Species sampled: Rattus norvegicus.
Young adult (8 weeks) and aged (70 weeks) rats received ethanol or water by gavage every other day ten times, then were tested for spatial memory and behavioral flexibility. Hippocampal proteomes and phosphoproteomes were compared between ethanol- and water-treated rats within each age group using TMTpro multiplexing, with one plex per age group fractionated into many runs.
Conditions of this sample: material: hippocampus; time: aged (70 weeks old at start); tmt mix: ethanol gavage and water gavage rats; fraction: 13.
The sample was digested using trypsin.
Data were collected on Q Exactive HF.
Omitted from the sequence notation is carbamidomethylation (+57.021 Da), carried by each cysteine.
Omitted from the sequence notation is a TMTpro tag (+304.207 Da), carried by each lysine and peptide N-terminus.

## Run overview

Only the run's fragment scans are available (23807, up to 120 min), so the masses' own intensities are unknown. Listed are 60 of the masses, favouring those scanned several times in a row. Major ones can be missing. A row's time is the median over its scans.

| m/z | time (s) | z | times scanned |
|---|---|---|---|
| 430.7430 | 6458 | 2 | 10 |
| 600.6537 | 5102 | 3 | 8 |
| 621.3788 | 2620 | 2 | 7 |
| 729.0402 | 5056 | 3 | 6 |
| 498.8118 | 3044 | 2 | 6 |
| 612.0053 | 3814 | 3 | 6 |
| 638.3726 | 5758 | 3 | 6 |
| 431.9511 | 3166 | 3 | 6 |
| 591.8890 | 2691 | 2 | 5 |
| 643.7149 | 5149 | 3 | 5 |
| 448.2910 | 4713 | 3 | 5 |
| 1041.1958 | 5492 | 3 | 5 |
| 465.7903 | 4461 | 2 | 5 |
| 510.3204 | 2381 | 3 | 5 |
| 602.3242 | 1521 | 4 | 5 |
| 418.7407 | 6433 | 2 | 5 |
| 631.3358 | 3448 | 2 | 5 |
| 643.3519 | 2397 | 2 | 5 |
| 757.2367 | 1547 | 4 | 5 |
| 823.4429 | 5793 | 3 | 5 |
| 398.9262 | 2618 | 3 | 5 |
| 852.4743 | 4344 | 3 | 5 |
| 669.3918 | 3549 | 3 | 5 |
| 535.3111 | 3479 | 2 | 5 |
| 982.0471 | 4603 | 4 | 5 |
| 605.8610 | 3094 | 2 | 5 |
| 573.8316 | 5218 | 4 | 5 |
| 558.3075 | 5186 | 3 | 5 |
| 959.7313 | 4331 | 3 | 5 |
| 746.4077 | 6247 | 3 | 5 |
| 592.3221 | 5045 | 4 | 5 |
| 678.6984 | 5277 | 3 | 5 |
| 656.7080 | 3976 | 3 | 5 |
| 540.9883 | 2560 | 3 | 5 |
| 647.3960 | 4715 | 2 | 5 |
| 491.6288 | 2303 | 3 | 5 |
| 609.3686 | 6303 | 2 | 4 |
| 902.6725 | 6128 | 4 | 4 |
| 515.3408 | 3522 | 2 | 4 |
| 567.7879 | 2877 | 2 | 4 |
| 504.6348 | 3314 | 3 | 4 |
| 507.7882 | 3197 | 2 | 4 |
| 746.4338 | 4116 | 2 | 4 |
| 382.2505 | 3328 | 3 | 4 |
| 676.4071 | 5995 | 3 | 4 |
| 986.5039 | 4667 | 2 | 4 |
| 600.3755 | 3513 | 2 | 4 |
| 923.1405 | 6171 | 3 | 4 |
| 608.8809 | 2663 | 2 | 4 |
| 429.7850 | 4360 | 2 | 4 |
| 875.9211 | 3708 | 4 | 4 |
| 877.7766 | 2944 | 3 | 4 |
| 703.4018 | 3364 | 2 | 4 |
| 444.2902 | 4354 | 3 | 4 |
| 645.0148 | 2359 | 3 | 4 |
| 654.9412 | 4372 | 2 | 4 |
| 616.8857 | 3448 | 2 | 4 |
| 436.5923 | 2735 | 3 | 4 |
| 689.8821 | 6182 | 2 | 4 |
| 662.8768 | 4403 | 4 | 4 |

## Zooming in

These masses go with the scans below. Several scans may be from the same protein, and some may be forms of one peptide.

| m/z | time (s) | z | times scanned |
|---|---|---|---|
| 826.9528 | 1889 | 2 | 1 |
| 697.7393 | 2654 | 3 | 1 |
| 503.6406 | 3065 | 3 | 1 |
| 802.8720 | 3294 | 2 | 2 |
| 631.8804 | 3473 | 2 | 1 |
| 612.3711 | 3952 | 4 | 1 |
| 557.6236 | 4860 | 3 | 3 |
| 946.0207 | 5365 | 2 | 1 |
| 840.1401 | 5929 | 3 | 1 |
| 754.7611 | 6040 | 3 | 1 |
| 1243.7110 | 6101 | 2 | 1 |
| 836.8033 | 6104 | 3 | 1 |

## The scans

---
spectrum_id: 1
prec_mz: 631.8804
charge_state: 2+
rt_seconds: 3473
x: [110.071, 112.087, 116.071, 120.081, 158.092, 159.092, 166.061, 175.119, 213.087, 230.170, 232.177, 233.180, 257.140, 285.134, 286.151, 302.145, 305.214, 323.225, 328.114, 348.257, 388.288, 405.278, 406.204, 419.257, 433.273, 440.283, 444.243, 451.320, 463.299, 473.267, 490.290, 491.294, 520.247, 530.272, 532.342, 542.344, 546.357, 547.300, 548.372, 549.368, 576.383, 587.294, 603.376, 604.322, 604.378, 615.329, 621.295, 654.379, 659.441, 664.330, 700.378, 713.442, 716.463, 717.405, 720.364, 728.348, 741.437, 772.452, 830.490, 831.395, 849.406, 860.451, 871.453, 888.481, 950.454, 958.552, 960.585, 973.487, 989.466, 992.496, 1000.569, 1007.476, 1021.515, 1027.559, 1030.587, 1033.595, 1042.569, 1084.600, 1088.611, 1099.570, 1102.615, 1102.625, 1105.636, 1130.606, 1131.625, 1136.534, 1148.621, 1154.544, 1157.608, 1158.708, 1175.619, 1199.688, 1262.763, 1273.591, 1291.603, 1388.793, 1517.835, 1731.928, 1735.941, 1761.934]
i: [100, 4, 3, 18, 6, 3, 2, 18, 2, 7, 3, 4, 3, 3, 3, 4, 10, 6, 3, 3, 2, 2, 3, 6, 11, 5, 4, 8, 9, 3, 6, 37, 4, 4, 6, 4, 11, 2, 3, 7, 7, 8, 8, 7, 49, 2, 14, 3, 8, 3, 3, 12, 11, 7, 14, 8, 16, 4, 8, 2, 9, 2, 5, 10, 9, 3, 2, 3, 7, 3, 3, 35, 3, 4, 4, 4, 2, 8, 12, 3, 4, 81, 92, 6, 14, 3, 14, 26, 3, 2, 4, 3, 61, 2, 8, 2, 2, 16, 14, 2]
Match: QIIGPFQR, 90%
Source protein: Structural maintenance of chromosomes protein 1A (Smc1a, Q9Z1M9)
Fragment matches:
112.087 → immonium R-NH3
120.081 → immonium F
158.092 → y1-NH3
175.119 → y1
286.151 → y2-NH3
305.214 → intact tag
405.278 → a1
433.273 → b1
530.272 → y4-NH3
546.357 → b2
547.300 → y4
587.294 → y5-NH3
604.322 → y5
659.441 → b3
700.378 → y6-NH3
716.463 → b4
717.405 → y6
830.490 → y7
960.585 → b6
1262.763 → parent
Further peaks fit a co-eluting peptide: WIHFGTEVTNSSGR [z=3] - y4 406.204, y5 520.247, b2 604.378, y6 621.295, y7 720.364, b3 741.437, y8 849.406, y9 950.454, y10 1007.476, y11 1154.544, b7 1175.619, y12 1291.603

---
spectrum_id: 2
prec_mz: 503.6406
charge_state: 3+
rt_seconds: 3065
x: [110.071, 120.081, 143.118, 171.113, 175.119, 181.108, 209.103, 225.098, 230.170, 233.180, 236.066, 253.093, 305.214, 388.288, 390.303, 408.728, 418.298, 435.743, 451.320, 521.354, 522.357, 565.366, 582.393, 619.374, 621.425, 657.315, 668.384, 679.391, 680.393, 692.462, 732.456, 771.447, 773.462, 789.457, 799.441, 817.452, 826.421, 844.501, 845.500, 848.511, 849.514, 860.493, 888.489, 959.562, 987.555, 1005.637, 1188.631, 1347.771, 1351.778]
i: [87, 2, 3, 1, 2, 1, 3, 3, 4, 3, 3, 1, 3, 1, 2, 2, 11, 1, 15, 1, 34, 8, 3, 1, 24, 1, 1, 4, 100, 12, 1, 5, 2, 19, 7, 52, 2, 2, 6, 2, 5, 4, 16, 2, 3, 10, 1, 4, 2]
Match: LFDHAVAK, 99%
Source protein: Long-chain-fatty-acid--CoA ligase 4 (Acsl4, O35547)
Fragment matches:
110.071 → immonium H
120.081 → immonium F
143.118 → int. AV-CO
171.113 → int. AV
181.108 → int. HA-CO
209.103 → int. HA
225.098 → int. DH-CO
253.093 → int. DH
305.214 → intact tag
390.303 → a1
418.298 → b1
435.743 → b5-H2O^2+
451.320 → y1
522.357 → y2
565.366 → b2
621.425 → y3
680.393 → b3
692.462 → y4
789.457 → a4
799.441 → b4-H2O
817.452 → b4
860.493 → a5
888.489 → b5
959.562 → a6
987.555 → b6

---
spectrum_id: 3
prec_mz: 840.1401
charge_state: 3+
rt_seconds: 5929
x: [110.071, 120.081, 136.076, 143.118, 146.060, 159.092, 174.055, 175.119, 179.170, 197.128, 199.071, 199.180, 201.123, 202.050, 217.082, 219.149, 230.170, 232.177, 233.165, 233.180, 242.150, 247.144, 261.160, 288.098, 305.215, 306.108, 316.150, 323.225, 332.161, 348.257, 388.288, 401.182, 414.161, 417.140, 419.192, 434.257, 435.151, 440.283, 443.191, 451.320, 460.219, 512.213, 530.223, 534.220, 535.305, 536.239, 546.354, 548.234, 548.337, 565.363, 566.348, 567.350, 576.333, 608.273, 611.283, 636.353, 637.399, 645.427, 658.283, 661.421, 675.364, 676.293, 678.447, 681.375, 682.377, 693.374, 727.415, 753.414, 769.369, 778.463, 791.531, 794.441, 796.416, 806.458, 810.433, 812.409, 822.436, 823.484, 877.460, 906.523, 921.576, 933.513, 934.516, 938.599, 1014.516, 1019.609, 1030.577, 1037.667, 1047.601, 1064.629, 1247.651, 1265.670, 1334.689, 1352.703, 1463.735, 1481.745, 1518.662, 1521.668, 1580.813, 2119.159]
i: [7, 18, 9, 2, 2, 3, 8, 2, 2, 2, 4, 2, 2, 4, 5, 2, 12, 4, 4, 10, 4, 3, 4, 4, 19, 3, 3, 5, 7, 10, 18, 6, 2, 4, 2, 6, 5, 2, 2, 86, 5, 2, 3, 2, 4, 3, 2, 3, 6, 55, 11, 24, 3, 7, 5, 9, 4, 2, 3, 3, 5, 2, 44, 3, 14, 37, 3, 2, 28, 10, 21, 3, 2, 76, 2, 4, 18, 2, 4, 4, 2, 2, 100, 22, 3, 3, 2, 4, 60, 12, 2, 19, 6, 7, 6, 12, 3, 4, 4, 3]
Match: ETTGIQIW[Dioxidation]SEVFLINK, 90%
Source protein: Atlastin-1 (Atl1, Q6PST4)
Fragment matches:
120.081 → immonium F
159.092 → immonium W
199.071 → int. SE-H2O
217.082 → int. SE
219.149 → int. VF-CO
233.165 → int. FL-CO
242.150 → int. IQ
247.144 → int. VF
261.160 → int. FL
288.098 → int. W[Dioxidation]S-H2O
305.215 → intact tag
306.108 → int. W[Dioxidation]S
316.150 → int. SEV
332.161 → int. IW[Dioxidation]
401.182 → int. IW[Dioxidation]S-H2O
417.140 → int. W[Dioxidation]SE-H2O
419.192 → int. IW[Dioxidation]S
434.257 → b1
435.151 → int. W[Dioxidation]SE
451.320 → y1
460.219 → int. QIW[Dioxidation]
534.220 → int. W[Dioxidation]SEV
535.305 → b2
548.234 → int. IW[Dioxidation]SE
548.337 → y2-NH3
565.363 → y2
636.353 → b3
661.421 → y3-NH3
675.364 → b4-H2O
678.447 → y3
693.374 → b4
778.463 → a5
791.531 → y4
806.458 → b5
906.523 → a6
921.576 → y5-NH3
933.513 → y13-NH3^2+
934.516 → b6
938.599 → y5
1019.609 → a7
1030.577 → b7-NH3
1037.667 → y6
1047.601 → b7
1247.651 → b8-H2O
1265.670 → b8
1334.689 → b9-H2O
1352.703 → b9
1463.735 → b10-H2O
1481.745 → b10
1580.813 → b11

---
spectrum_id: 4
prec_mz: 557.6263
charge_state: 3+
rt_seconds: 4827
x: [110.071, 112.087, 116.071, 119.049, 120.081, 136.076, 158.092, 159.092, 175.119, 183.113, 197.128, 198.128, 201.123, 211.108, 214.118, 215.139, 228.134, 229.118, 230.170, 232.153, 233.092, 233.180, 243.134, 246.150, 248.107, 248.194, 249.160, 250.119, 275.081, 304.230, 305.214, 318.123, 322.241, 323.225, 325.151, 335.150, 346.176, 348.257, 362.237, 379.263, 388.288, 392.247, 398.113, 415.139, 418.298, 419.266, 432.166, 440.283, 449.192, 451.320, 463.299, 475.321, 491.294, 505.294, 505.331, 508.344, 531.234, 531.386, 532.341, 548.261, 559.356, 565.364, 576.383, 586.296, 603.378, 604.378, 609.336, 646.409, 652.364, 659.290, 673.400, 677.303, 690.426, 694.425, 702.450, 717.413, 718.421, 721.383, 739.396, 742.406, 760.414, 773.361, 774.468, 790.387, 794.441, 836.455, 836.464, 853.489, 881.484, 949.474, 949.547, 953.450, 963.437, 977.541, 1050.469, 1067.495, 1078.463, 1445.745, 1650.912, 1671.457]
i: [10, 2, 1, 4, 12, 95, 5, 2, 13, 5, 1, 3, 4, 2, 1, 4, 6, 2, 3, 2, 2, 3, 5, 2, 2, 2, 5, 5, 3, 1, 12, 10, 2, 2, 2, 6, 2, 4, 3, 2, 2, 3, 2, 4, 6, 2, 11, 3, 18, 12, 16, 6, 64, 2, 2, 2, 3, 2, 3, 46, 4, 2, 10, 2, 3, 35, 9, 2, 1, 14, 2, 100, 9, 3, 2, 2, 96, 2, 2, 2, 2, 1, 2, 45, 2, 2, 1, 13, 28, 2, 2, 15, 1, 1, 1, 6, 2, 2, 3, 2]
Match: WINYLEVNCR, 99%
Source protein: Long-chain-fatty-acid--CoA ligase 4 (Acsl4, O35547)
Fragment matches:
112.087 → immonium R-NH3
136.076 → immonium Y
158.092 → y1-NH3
159.092 → immonium W
175.119 → y1
201.123 → int. EV-CO
211.108 → int. EV-H2O
214.118 → int. VN
215.139 → int. LE-CO
228.134 → int. IN
229.118 → int. EV
243.134 → int. LE
275.081 → int. NC
305.214 → intact tag
318.123 → y2-NH3
335.150 → y2
432.166 → y3-NH3
449.192 → y3
463.299 → a1
491.294 → b1
531.234 → y4-NH3
548.261 → y4
576.383 → a2
604.378 → b2
659.290 → y5-H2O
677.303 → y5
690.426 → a3
718.421 → b3
773.361 → y6-NH3
790.387 → y6
853.489 → a4
881.484 → b4
953.450 → y7
977.541 → b5-NH3
1050.469 → y8-NH3
1067.495 → y8

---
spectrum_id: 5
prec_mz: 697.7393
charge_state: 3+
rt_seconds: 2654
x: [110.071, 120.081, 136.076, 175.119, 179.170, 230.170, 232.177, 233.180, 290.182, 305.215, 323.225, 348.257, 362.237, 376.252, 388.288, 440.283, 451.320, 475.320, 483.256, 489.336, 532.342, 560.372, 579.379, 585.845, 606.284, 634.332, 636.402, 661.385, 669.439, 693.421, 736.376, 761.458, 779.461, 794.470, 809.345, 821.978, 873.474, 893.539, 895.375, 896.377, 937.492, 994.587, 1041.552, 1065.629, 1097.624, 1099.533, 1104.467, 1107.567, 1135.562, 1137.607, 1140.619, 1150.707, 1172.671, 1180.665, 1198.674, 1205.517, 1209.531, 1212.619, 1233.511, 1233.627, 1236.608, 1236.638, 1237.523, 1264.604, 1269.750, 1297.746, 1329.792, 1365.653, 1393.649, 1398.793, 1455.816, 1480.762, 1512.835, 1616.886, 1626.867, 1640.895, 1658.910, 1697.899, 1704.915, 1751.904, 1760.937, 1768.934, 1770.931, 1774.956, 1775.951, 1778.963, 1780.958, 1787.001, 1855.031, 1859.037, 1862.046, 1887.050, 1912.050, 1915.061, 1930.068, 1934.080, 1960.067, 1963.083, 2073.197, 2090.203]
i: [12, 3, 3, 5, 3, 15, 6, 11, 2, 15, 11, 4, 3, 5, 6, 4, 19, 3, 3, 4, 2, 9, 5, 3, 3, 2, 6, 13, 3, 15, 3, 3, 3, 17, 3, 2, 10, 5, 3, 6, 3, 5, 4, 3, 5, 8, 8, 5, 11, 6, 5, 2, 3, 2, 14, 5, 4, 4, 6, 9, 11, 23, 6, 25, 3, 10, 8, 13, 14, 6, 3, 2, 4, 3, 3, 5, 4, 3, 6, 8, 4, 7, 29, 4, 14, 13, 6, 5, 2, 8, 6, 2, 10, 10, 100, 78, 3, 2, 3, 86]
Match: unknown

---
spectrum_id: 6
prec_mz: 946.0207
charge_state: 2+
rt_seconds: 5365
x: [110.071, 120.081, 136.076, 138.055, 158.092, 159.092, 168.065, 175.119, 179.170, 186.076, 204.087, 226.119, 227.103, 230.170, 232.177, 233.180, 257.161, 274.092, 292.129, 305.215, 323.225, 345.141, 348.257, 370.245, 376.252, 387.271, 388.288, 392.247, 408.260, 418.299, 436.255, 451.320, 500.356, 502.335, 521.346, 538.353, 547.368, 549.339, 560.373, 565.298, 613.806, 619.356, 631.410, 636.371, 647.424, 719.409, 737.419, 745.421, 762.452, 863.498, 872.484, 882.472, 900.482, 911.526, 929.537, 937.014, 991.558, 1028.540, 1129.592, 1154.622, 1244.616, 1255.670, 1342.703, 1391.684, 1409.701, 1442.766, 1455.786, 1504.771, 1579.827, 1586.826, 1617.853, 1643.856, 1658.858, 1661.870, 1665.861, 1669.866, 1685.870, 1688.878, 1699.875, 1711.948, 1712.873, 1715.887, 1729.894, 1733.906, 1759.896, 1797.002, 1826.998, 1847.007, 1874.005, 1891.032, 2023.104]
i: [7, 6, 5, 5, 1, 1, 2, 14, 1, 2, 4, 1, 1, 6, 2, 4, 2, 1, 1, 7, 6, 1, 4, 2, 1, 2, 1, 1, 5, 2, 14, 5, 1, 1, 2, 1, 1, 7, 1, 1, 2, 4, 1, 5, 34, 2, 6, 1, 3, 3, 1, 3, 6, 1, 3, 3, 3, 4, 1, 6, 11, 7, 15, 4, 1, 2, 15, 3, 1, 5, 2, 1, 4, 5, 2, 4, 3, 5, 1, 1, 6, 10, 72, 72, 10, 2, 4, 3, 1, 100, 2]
Match: MLSTYQTDFILVR, 99%
Source protein: Opposite strand transcription unit to Stag3 (Castor2, A6J0K8)
Fragment matches:
120.081 → immonium F
136.076 → immonium Y
158.092 → y1-NH3
175.119 → y1
257.161 → y2-NH3
305.215 → intact tag
345.141 → int. QTD
370.245 → y3-NH3
387.271 → y3
408.260 → a1
436.255 → b1
500.356 → y4
521.346 → a2
549.339 → b2
636.371 → b3
647.424 → y5
719.409 → b4-H2O
737.419 → b4
745.421 → y6-NH3
762.452 → y6
863.498 → y7
872.484 → a5
882.472 → b5-H2O
900.482 → b5
937.014 → parent-H2O^2+
991.558 → y8
1028.540 → b6
1129.592 → b7
1154.622 → y9
1244.616 → b8
1255.670 → y10
1342.703 → y11
1391.684 → b9
1455.786 → y12
1504.771 → b10
1617.853 → b11
1891.032 → parent

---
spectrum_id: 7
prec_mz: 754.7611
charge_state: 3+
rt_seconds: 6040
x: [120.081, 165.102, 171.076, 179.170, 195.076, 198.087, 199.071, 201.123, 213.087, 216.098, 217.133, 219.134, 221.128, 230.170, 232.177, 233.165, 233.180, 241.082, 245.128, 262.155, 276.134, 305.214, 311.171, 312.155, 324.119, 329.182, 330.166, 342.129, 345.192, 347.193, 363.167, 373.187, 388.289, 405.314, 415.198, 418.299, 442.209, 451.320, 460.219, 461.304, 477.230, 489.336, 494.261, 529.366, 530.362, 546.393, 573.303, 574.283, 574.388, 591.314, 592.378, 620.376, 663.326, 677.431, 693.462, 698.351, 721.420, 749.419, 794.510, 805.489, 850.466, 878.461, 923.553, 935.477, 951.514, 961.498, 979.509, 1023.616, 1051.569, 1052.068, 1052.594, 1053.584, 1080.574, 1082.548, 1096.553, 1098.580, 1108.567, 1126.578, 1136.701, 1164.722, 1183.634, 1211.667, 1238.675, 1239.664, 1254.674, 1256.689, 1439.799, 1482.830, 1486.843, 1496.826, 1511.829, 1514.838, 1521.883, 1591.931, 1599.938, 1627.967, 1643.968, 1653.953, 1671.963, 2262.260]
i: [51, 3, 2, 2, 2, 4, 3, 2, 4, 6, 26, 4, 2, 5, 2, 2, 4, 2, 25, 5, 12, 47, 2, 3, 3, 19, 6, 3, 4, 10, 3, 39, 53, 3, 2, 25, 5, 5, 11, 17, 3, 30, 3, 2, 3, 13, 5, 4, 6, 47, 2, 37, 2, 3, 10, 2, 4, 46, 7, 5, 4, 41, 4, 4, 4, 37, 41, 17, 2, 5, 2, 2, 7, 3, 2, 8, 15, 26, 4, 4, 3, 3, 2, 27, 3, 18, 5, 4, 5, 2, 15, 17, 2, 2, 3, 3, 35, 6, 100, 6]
Match: LAMEETFLKPFQSL, 99%
Source protein: Atlastin-1 (Atl1, Q6PST4)
Fragment matches:
120.081 → immonium F
198.087 → int. QS-H2O
201.123 → y2-H2O
216.098 → int. QS
217.133 → int. PF-CO
219.134 → y2
245.128 → int. PF
276.134 → int. FQ
305.214 → intact tag
329.182 → y3-H2O
330.166 → y3-NH3
347.193 → y3
363.167 → int. FQS
373.187 → int. PFQ
418.299 → b1
460.219 → int. PFQS
477.230 → y4-NH3
489.336 → b2
494.261 → y4
530.362 → int. KP
546.393 → int. LK
573.303 → y5-H2O
574.283 → y5-NH3
591.314 → y5
592.378 → a3
620.376 → b3
677.431 → int. KPF
693.462 → int. FLK
721.420 → a4
749.419 → b4
794.510 → int. TFLK
805.489 → int. KPFQ
850.466 → a5
878.461 → b5
951.514 → a6
961.498 → b6-H2O
979.509 → b6
1023.616 → y6
1098.580 → a7
1108.567 → b7-H2O
1126.578 → b7
1136.701 → y7
1211.667 → a8
1239.664 → b8
1496.826 → y10-NH3
1643.968 → a9
1653.953 → b9-H2O
1671.963 → b9
2262.260 → parent

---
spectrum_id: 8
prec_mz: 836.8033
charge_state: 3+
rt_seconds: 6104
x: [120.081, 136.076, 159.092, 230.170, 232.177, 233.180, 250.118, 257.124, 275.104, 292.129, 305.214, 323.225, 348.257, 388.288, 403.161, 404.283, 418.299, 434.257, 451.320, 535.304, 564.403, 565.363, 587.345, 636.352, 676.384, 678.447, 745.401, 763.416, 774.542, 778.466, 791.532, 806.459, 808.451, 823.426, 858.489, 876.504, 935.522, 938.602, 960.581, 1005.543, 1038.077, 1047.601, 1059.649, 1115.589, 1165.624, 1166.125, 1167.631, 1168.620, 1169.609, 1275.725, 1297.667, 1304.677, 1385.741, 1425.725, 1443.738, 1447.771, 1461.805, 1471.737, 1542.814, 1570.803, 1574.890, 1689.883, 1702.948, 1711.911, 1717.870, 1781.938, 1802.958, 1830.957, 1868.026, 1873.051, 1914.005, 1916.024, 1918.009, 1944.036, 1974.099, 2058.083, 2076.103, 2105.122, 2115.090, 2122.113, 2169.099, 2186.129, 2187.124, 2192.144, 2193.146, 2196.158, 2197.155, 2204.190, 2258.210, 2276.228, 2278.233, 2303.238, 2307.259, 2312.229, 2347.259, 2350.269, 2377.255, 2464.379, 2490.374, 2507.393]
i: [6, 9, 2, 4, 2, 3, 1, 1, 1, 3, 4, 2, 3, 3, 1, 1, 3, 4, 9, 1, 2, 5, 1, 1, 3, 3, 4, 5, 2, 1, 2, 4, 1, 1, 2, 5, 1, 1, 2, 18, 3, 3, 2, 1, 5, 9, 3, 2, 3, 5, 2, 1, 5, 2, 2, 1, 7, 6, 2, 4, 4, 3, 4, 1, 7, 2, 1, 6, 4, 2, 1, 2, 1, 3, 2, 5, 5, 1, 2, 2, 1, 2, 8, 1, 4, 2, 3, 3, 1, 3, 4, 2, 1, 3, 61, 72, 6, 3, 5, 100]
Against scan 3, this peptide measures about 10.01 Da lighter. The peaks in common include that scan's b3, b5, b7, y1, y2, y3, y4 and y5. Shifted by that mass: scan 3's b10 to 1471.737, b11 to 1570.803.
Match: ETTGIQIWSEVFLINK with a sodium ion in place of a proton (+21.982 Da); the site is not settled, 90%
Source protein: Atlastin-1 (Atl1, Q6PST4)
Fragment matches:
120.081 → immonium F
159.092 → immonium W
305.214 → intact tag
434.257 → b1
451.320 → y1
535.304 → b2
565.363 → y2
636.352 → b3
678.447 → y3
778.466 → a5
791.532 → y4
806.459 → b5
938.602 → y5
1038.077 → y15^2+
1047.601 → b7
1275.725 → y8
1443.738 → a10
1461.805 → y9
1471.737 → b10
1542.814 → a11
1570.803 → b11
1574.890 → y10
1689.883 → a12
1702.948 → y11
1717.870 → b12
1802.958 → a13
1830.957 → b13
1873.051 → y13
1944.036 → b14
1974.099 → y14
2058.083 → b15

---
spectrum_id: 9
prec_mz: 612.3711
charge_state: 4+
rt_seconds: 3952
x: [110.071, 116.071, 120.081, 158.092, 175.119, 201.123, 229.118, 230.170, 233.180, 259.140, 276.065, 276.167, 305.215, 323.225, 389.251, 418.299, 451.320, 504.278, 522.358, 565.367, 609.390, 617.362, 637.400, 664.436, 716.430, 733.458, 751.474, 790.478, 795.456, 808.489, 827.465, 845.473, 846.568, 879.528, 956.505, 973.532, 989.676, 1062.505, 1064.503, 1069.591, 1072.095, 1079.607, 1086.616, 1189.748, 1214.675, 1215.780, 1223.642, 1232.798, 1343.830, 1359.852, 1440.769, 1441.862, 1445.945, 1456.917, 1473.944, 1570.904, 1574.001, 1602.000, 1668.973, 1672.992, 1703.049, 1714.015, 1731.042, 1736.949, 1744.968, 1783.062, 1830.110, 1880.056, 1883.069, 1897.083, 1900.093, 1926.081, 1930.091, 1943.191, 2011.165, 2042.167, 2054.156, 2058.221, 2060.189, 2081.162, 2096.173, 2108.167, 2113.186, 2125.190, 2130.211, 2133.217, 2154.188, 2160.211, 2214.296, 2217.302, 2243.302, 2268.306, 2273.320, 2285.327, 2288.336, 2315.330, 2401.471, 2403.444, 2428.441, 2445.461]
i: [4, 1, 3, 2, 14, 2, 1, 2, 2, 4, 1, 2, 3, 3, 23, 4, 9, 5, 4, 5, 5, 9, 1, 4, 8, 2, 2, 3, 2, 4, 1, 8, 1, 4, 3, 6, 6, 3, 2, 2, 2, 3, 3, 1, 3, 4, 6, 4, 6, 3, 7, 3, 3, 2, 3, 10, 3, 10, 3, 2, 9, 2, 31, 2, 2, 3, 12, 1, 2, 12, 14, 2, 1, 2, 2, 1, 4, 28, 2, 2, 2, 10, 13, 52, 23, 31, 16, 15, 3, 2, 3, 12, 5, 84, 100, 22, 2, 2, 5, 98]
Match: LKRPEQLQEVLDITR, 99%
Source protein: Inositol hexakisphosphate and diphosphoinositol-pentakisphosphate kinase 1 (Ppip5k1, P0C644)
Fragment matches:
158.092 → y1-NH3
175.119 → y1
259.140 → y2-NH3
276.167 → y2
305.215 → intact tag
389.251 → y3
418.299 → b1
504.278 → y4
617.362 → y5
716.430 → y6
827.465 → y7-H2O
845.473 → y7
956.505 → y8-NH3
973.532 → y8
989.676 → b3-NH3
1069.591 → y9-NH3
1086.616 → y9
1214.675 → y10
1215.780 → b5-NH3
1232.798 → b5
1343.830 → b6-NH3
1440.769 → y12
1445.945 → a7
1456.917 → b7-NH3
1473.944 → b7
1574.001 → a8
1602.000 → b8
1703.049 → a9
1714.015 → b9-NH3
1731.042 → b9
1830.110 → b10
1943.191 → b11
2011.165 → y14-H2O
2058.221 → b12

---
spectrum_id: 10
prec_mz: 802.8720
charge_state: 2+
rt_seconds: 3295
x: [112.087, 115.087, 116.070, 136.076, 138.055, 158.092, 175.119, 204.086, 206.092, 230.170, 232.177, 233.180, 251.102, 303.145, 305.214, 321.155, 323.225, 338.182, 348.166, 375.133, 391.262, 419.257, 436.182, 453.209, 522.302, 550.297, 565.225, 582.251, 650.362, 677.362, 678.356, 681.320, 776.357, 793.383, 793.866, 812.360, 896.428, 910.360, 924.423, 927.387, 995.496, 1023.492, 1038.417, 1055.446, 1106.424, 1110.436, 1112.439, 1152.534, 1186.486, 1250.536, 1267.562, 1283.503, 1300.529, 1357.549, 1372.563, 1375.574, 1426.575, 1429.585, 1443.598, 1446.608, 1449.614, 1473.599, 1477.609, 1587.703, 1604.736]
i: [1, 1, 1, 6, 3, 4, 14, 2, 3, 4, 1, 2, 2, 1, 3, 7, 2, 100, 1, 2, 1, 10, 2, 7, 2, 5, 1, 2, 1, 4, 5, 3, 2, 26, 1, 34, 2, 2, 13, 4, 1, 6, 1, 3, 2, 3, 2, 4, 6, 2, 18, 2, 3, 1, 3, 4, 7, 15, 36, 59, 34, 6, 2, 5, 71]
Match: NMQDMVEDYR, 99%
Source protein: Keratin, type II cytoskeletal 1 (KRT1, P04264, Homo sapiens) (or a close relative), a common contaminant
Fragment matches:
112.087 → immonium R-NH3
136.076 → immonium Y
158.092 → y1-NH3
175.119 → y1
305.214 → intact tag
321.155 → y2-NH3
338.182 → y2
375.133 → int. MQD
391.262 → a1
419.257 → b1
436.182 → y3-NH3
453.209 → y3
522.302 → a2
550.297 → b2
565.225 → y4-NH3
582.251 → y4
650.362 → a3
678.356 → b3
681.320 → y5
776.357 → b4-NH3
793.383 → b4
793.866 → parent-H2O^2+
812.360 → y6
896.428 → a5
910.360 → y7-NH3
924.423 → b5
927.387 → y7
995.496 → a6
1023.492 → b6
1038.417 → y8-NH3
1055.446 → y8
1152.534 → b7
1186.486 → y9
1250.536 → b8-NH3
1267.562 → b8
1604.736 → parent

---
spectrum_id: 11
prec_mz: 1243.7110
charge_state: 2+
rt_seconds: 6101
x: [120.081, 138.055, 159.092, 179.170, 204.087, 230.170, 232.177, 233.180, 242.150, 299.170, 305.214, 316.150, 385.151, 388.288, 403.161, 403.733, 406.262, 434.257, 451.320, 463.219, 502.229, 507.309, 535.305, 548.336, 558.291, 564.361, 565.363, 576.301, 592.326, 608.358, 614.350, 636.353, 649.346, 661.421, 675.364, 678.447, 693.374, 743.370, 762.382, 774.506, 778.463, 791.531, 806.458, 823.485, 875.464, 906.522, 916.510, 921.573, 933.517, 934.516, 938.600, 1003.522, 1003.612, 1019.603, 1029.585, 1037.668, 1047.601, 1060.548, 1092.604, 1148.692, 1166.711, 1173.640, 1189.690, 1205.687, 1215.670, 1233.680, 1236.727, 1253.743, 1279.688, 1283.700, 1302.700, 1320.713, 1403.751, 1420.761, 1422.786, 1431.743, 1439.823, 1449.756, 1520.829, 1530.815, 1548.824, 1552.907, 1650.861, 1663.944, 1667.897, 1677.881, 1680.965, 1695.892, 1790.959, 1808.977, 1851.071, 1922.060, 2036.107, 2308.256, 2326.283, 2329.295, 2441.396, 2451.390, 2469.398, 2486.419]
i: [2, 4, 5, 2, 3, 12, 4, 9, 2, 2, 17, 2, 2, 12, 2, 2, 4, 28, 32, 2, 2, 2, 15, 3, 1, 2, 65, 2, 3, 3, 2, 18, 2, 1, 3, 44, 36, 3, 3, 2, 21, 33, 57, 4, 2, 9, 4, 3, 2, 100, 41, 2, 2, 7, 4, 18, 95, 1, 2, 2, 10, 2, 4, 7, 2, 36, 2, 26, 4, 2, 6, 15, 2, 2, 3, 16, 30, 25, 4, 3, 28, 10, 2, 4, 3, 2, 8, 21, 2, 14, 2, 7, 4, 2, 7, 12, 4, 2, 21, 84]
Against scan 8, the neutral mass is about 21.98 Da lighter. Recurring here: scan 8's b3, b5, b7, y1, y2, y3, y4 and y5. Shifted by that mass: that scan's b10 to 1449.756, b11 to 1548.824, b12 to 1695.892, b13 to 1808.977, b14 to 1922.060.
Match: ETTGIQIWSEVFLINK, 99%
Source protein: Atlastin-1 (Atl1, Q6PST4)
Fragment matches:
120.081 → immonium F
159.092 → immonium W
242.150 → int. IQ
299.170 → int. GIQ
305.214 → intact tag
316.150 → int. SEV
385.151 → int. WSE-H2O
403.161 → int. WSE
406.262 → a1
434.257 → b1
451.320 → y1
463.219 → int. SEVF
502.229 → int. WSEV
507.309 → a2
535.305 → b2
548.336 → y2-NH3
565.363 → y2
608.358 → a3
636.353 → b3
661.421 → y3-NH3
675.364 → b4-H2O
678.447 → y3
693.374 → b4
774.506 → y4-NH3
778.463 → a5
791.531 → y4
806.458 → b5
906.522 → a6
916.510 → b6-H2O
921.573 → y5-NH3
934.516 → b6
938.600 → y5
1019.603 → a7
1029.585 → b7-H2O
1037.668 → y6
1047.601 → b7
1148.692 → y7-H2O
1166.711 → y7
1205.687 → a8
1215.670 → b8-H2O
1233.680 → b8
1236.727 → y8-NH3
1253.743 → y8
1302.700 → b9-H2O
1320.713 → b9
1422.786 → y9-NH3
1431.743 → b10-H2O
1439.823 → y9
1449.756 → b10
1520.829 → a11
1530.815 → b11-H2O
1548.824 → b11
1552.907 → y10
1663.944 → y11-NH3
1667.897 → a12
1677.881 → b12-H2O
1680.965 → y11
1695.892 → b12
1790.959 → b13-H2O
1808.977 → b13
1851.071 → y13
1922.060 → b14
2036.107 → b15
2486.419 → parent

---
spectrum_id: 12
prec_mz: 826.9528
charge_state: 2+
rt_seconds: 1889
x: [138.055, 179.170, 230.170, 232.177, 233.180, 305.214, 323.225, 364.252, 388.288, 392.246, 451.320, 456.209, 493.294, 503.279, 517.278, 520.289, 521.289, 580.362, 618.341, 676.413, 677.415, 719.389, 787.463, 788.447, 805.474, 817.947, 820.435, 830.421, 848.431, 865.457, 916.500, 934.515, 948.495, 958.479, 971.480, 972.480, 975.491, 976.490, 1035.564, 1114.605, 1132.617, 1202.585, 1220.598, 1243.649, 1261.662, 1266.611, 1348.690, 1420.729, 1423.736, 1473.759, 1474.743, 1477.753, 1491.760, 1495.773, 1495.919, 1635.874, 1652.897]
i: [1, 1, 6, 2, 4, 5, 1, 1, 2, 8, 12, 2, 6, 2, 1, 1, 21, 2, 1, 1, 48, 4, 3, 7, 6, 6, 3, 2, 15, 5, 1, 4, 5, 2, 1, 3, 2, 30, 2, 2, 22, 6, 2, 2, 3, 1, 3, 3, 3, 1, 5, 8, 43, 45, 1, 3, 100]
Match: SEPTEQPEK, 99%
Source protein: Atlastin-1 (Atl1, Q6PST4)
Fragment matches:
305.214 → intact tag
364.252 → a1
392.246 → b1
451.320 → y1
456.209 → int. PTEQ
493.294 → a2
503.279 → b2-H2O
521.289 → b2
580.362 → y2
618.341 → b3
677.415 → y3
719.389 → b4
787.463 → y4-H2O
788.447 → y4-NH3
805.474 → y4
817.947 → parent-H2O^2+
820.435 → a5
830.421 → b5-H2O
848.431 → b5
916.500 → y5-H2O
934.515 → y5
948.495 → a6
958.479 → b6-H2O
976.490 → b6
1035.564 → y6
1114.605 → y7-H2O
1132.617 → y7
1202.585 → b8
1243.649 → y8-H2O
1261.662 → y8
1652.897 → parent

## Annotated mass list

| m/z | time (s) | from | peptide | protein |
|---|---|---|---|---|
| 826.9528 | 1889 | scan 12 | SEPTEQPEK | Atl1 |
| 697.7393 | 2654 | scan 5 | unknown | - |
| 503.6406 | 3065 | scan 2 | LFDHAVAK | Acsl4 |
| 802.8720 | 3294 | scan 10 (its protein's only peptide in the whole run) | NMQDMVEDYR | KRT1 of Homo sapiens (or a close relative), a contaminant (rests on one peptide) |
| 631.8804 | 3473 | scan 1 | QIIGPFQR | Smc1a |
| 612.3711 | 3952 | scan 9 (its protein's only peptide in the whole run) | LKRPEQLQEVLDITR | Ppip5k1 (rests on one peptide) |
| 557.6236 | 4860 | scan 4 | WINYLEVNCR | Acsl4 |
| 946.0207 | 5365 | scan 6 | MLSTYQTDFILVR | Castor2 |
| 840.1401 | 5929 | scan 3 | ETTGIQIW[Dioxidation]SEVFLINK | Atl1 |
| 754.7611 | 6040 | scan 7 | LAMEETFLKPFQSL | Atl1 |
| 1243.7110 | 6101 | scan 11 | ETTGIQIWSEVFLINK | Atl1 |
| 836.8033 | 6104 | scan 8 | ETTGIQIWSEVFLINK with a sodium ion in place of a proton (+21.982 Da) (unlocalised) | Atl1 |

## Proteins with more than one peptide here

- Scans 2 and 4: 2 peptides of Long-chain-fatty-acid--CoA ligase 4 (Acsl4, O35547). These scans cover residues 82-89 and 125-134 of its 711 residues.
- Scans 3, 7, 8, 11 and 12: 3 peptides of Atlastin-1 (Atl1, Q6PST4). These scans cover residues 119-134, 199-212 and 547-555 of its 558 residues.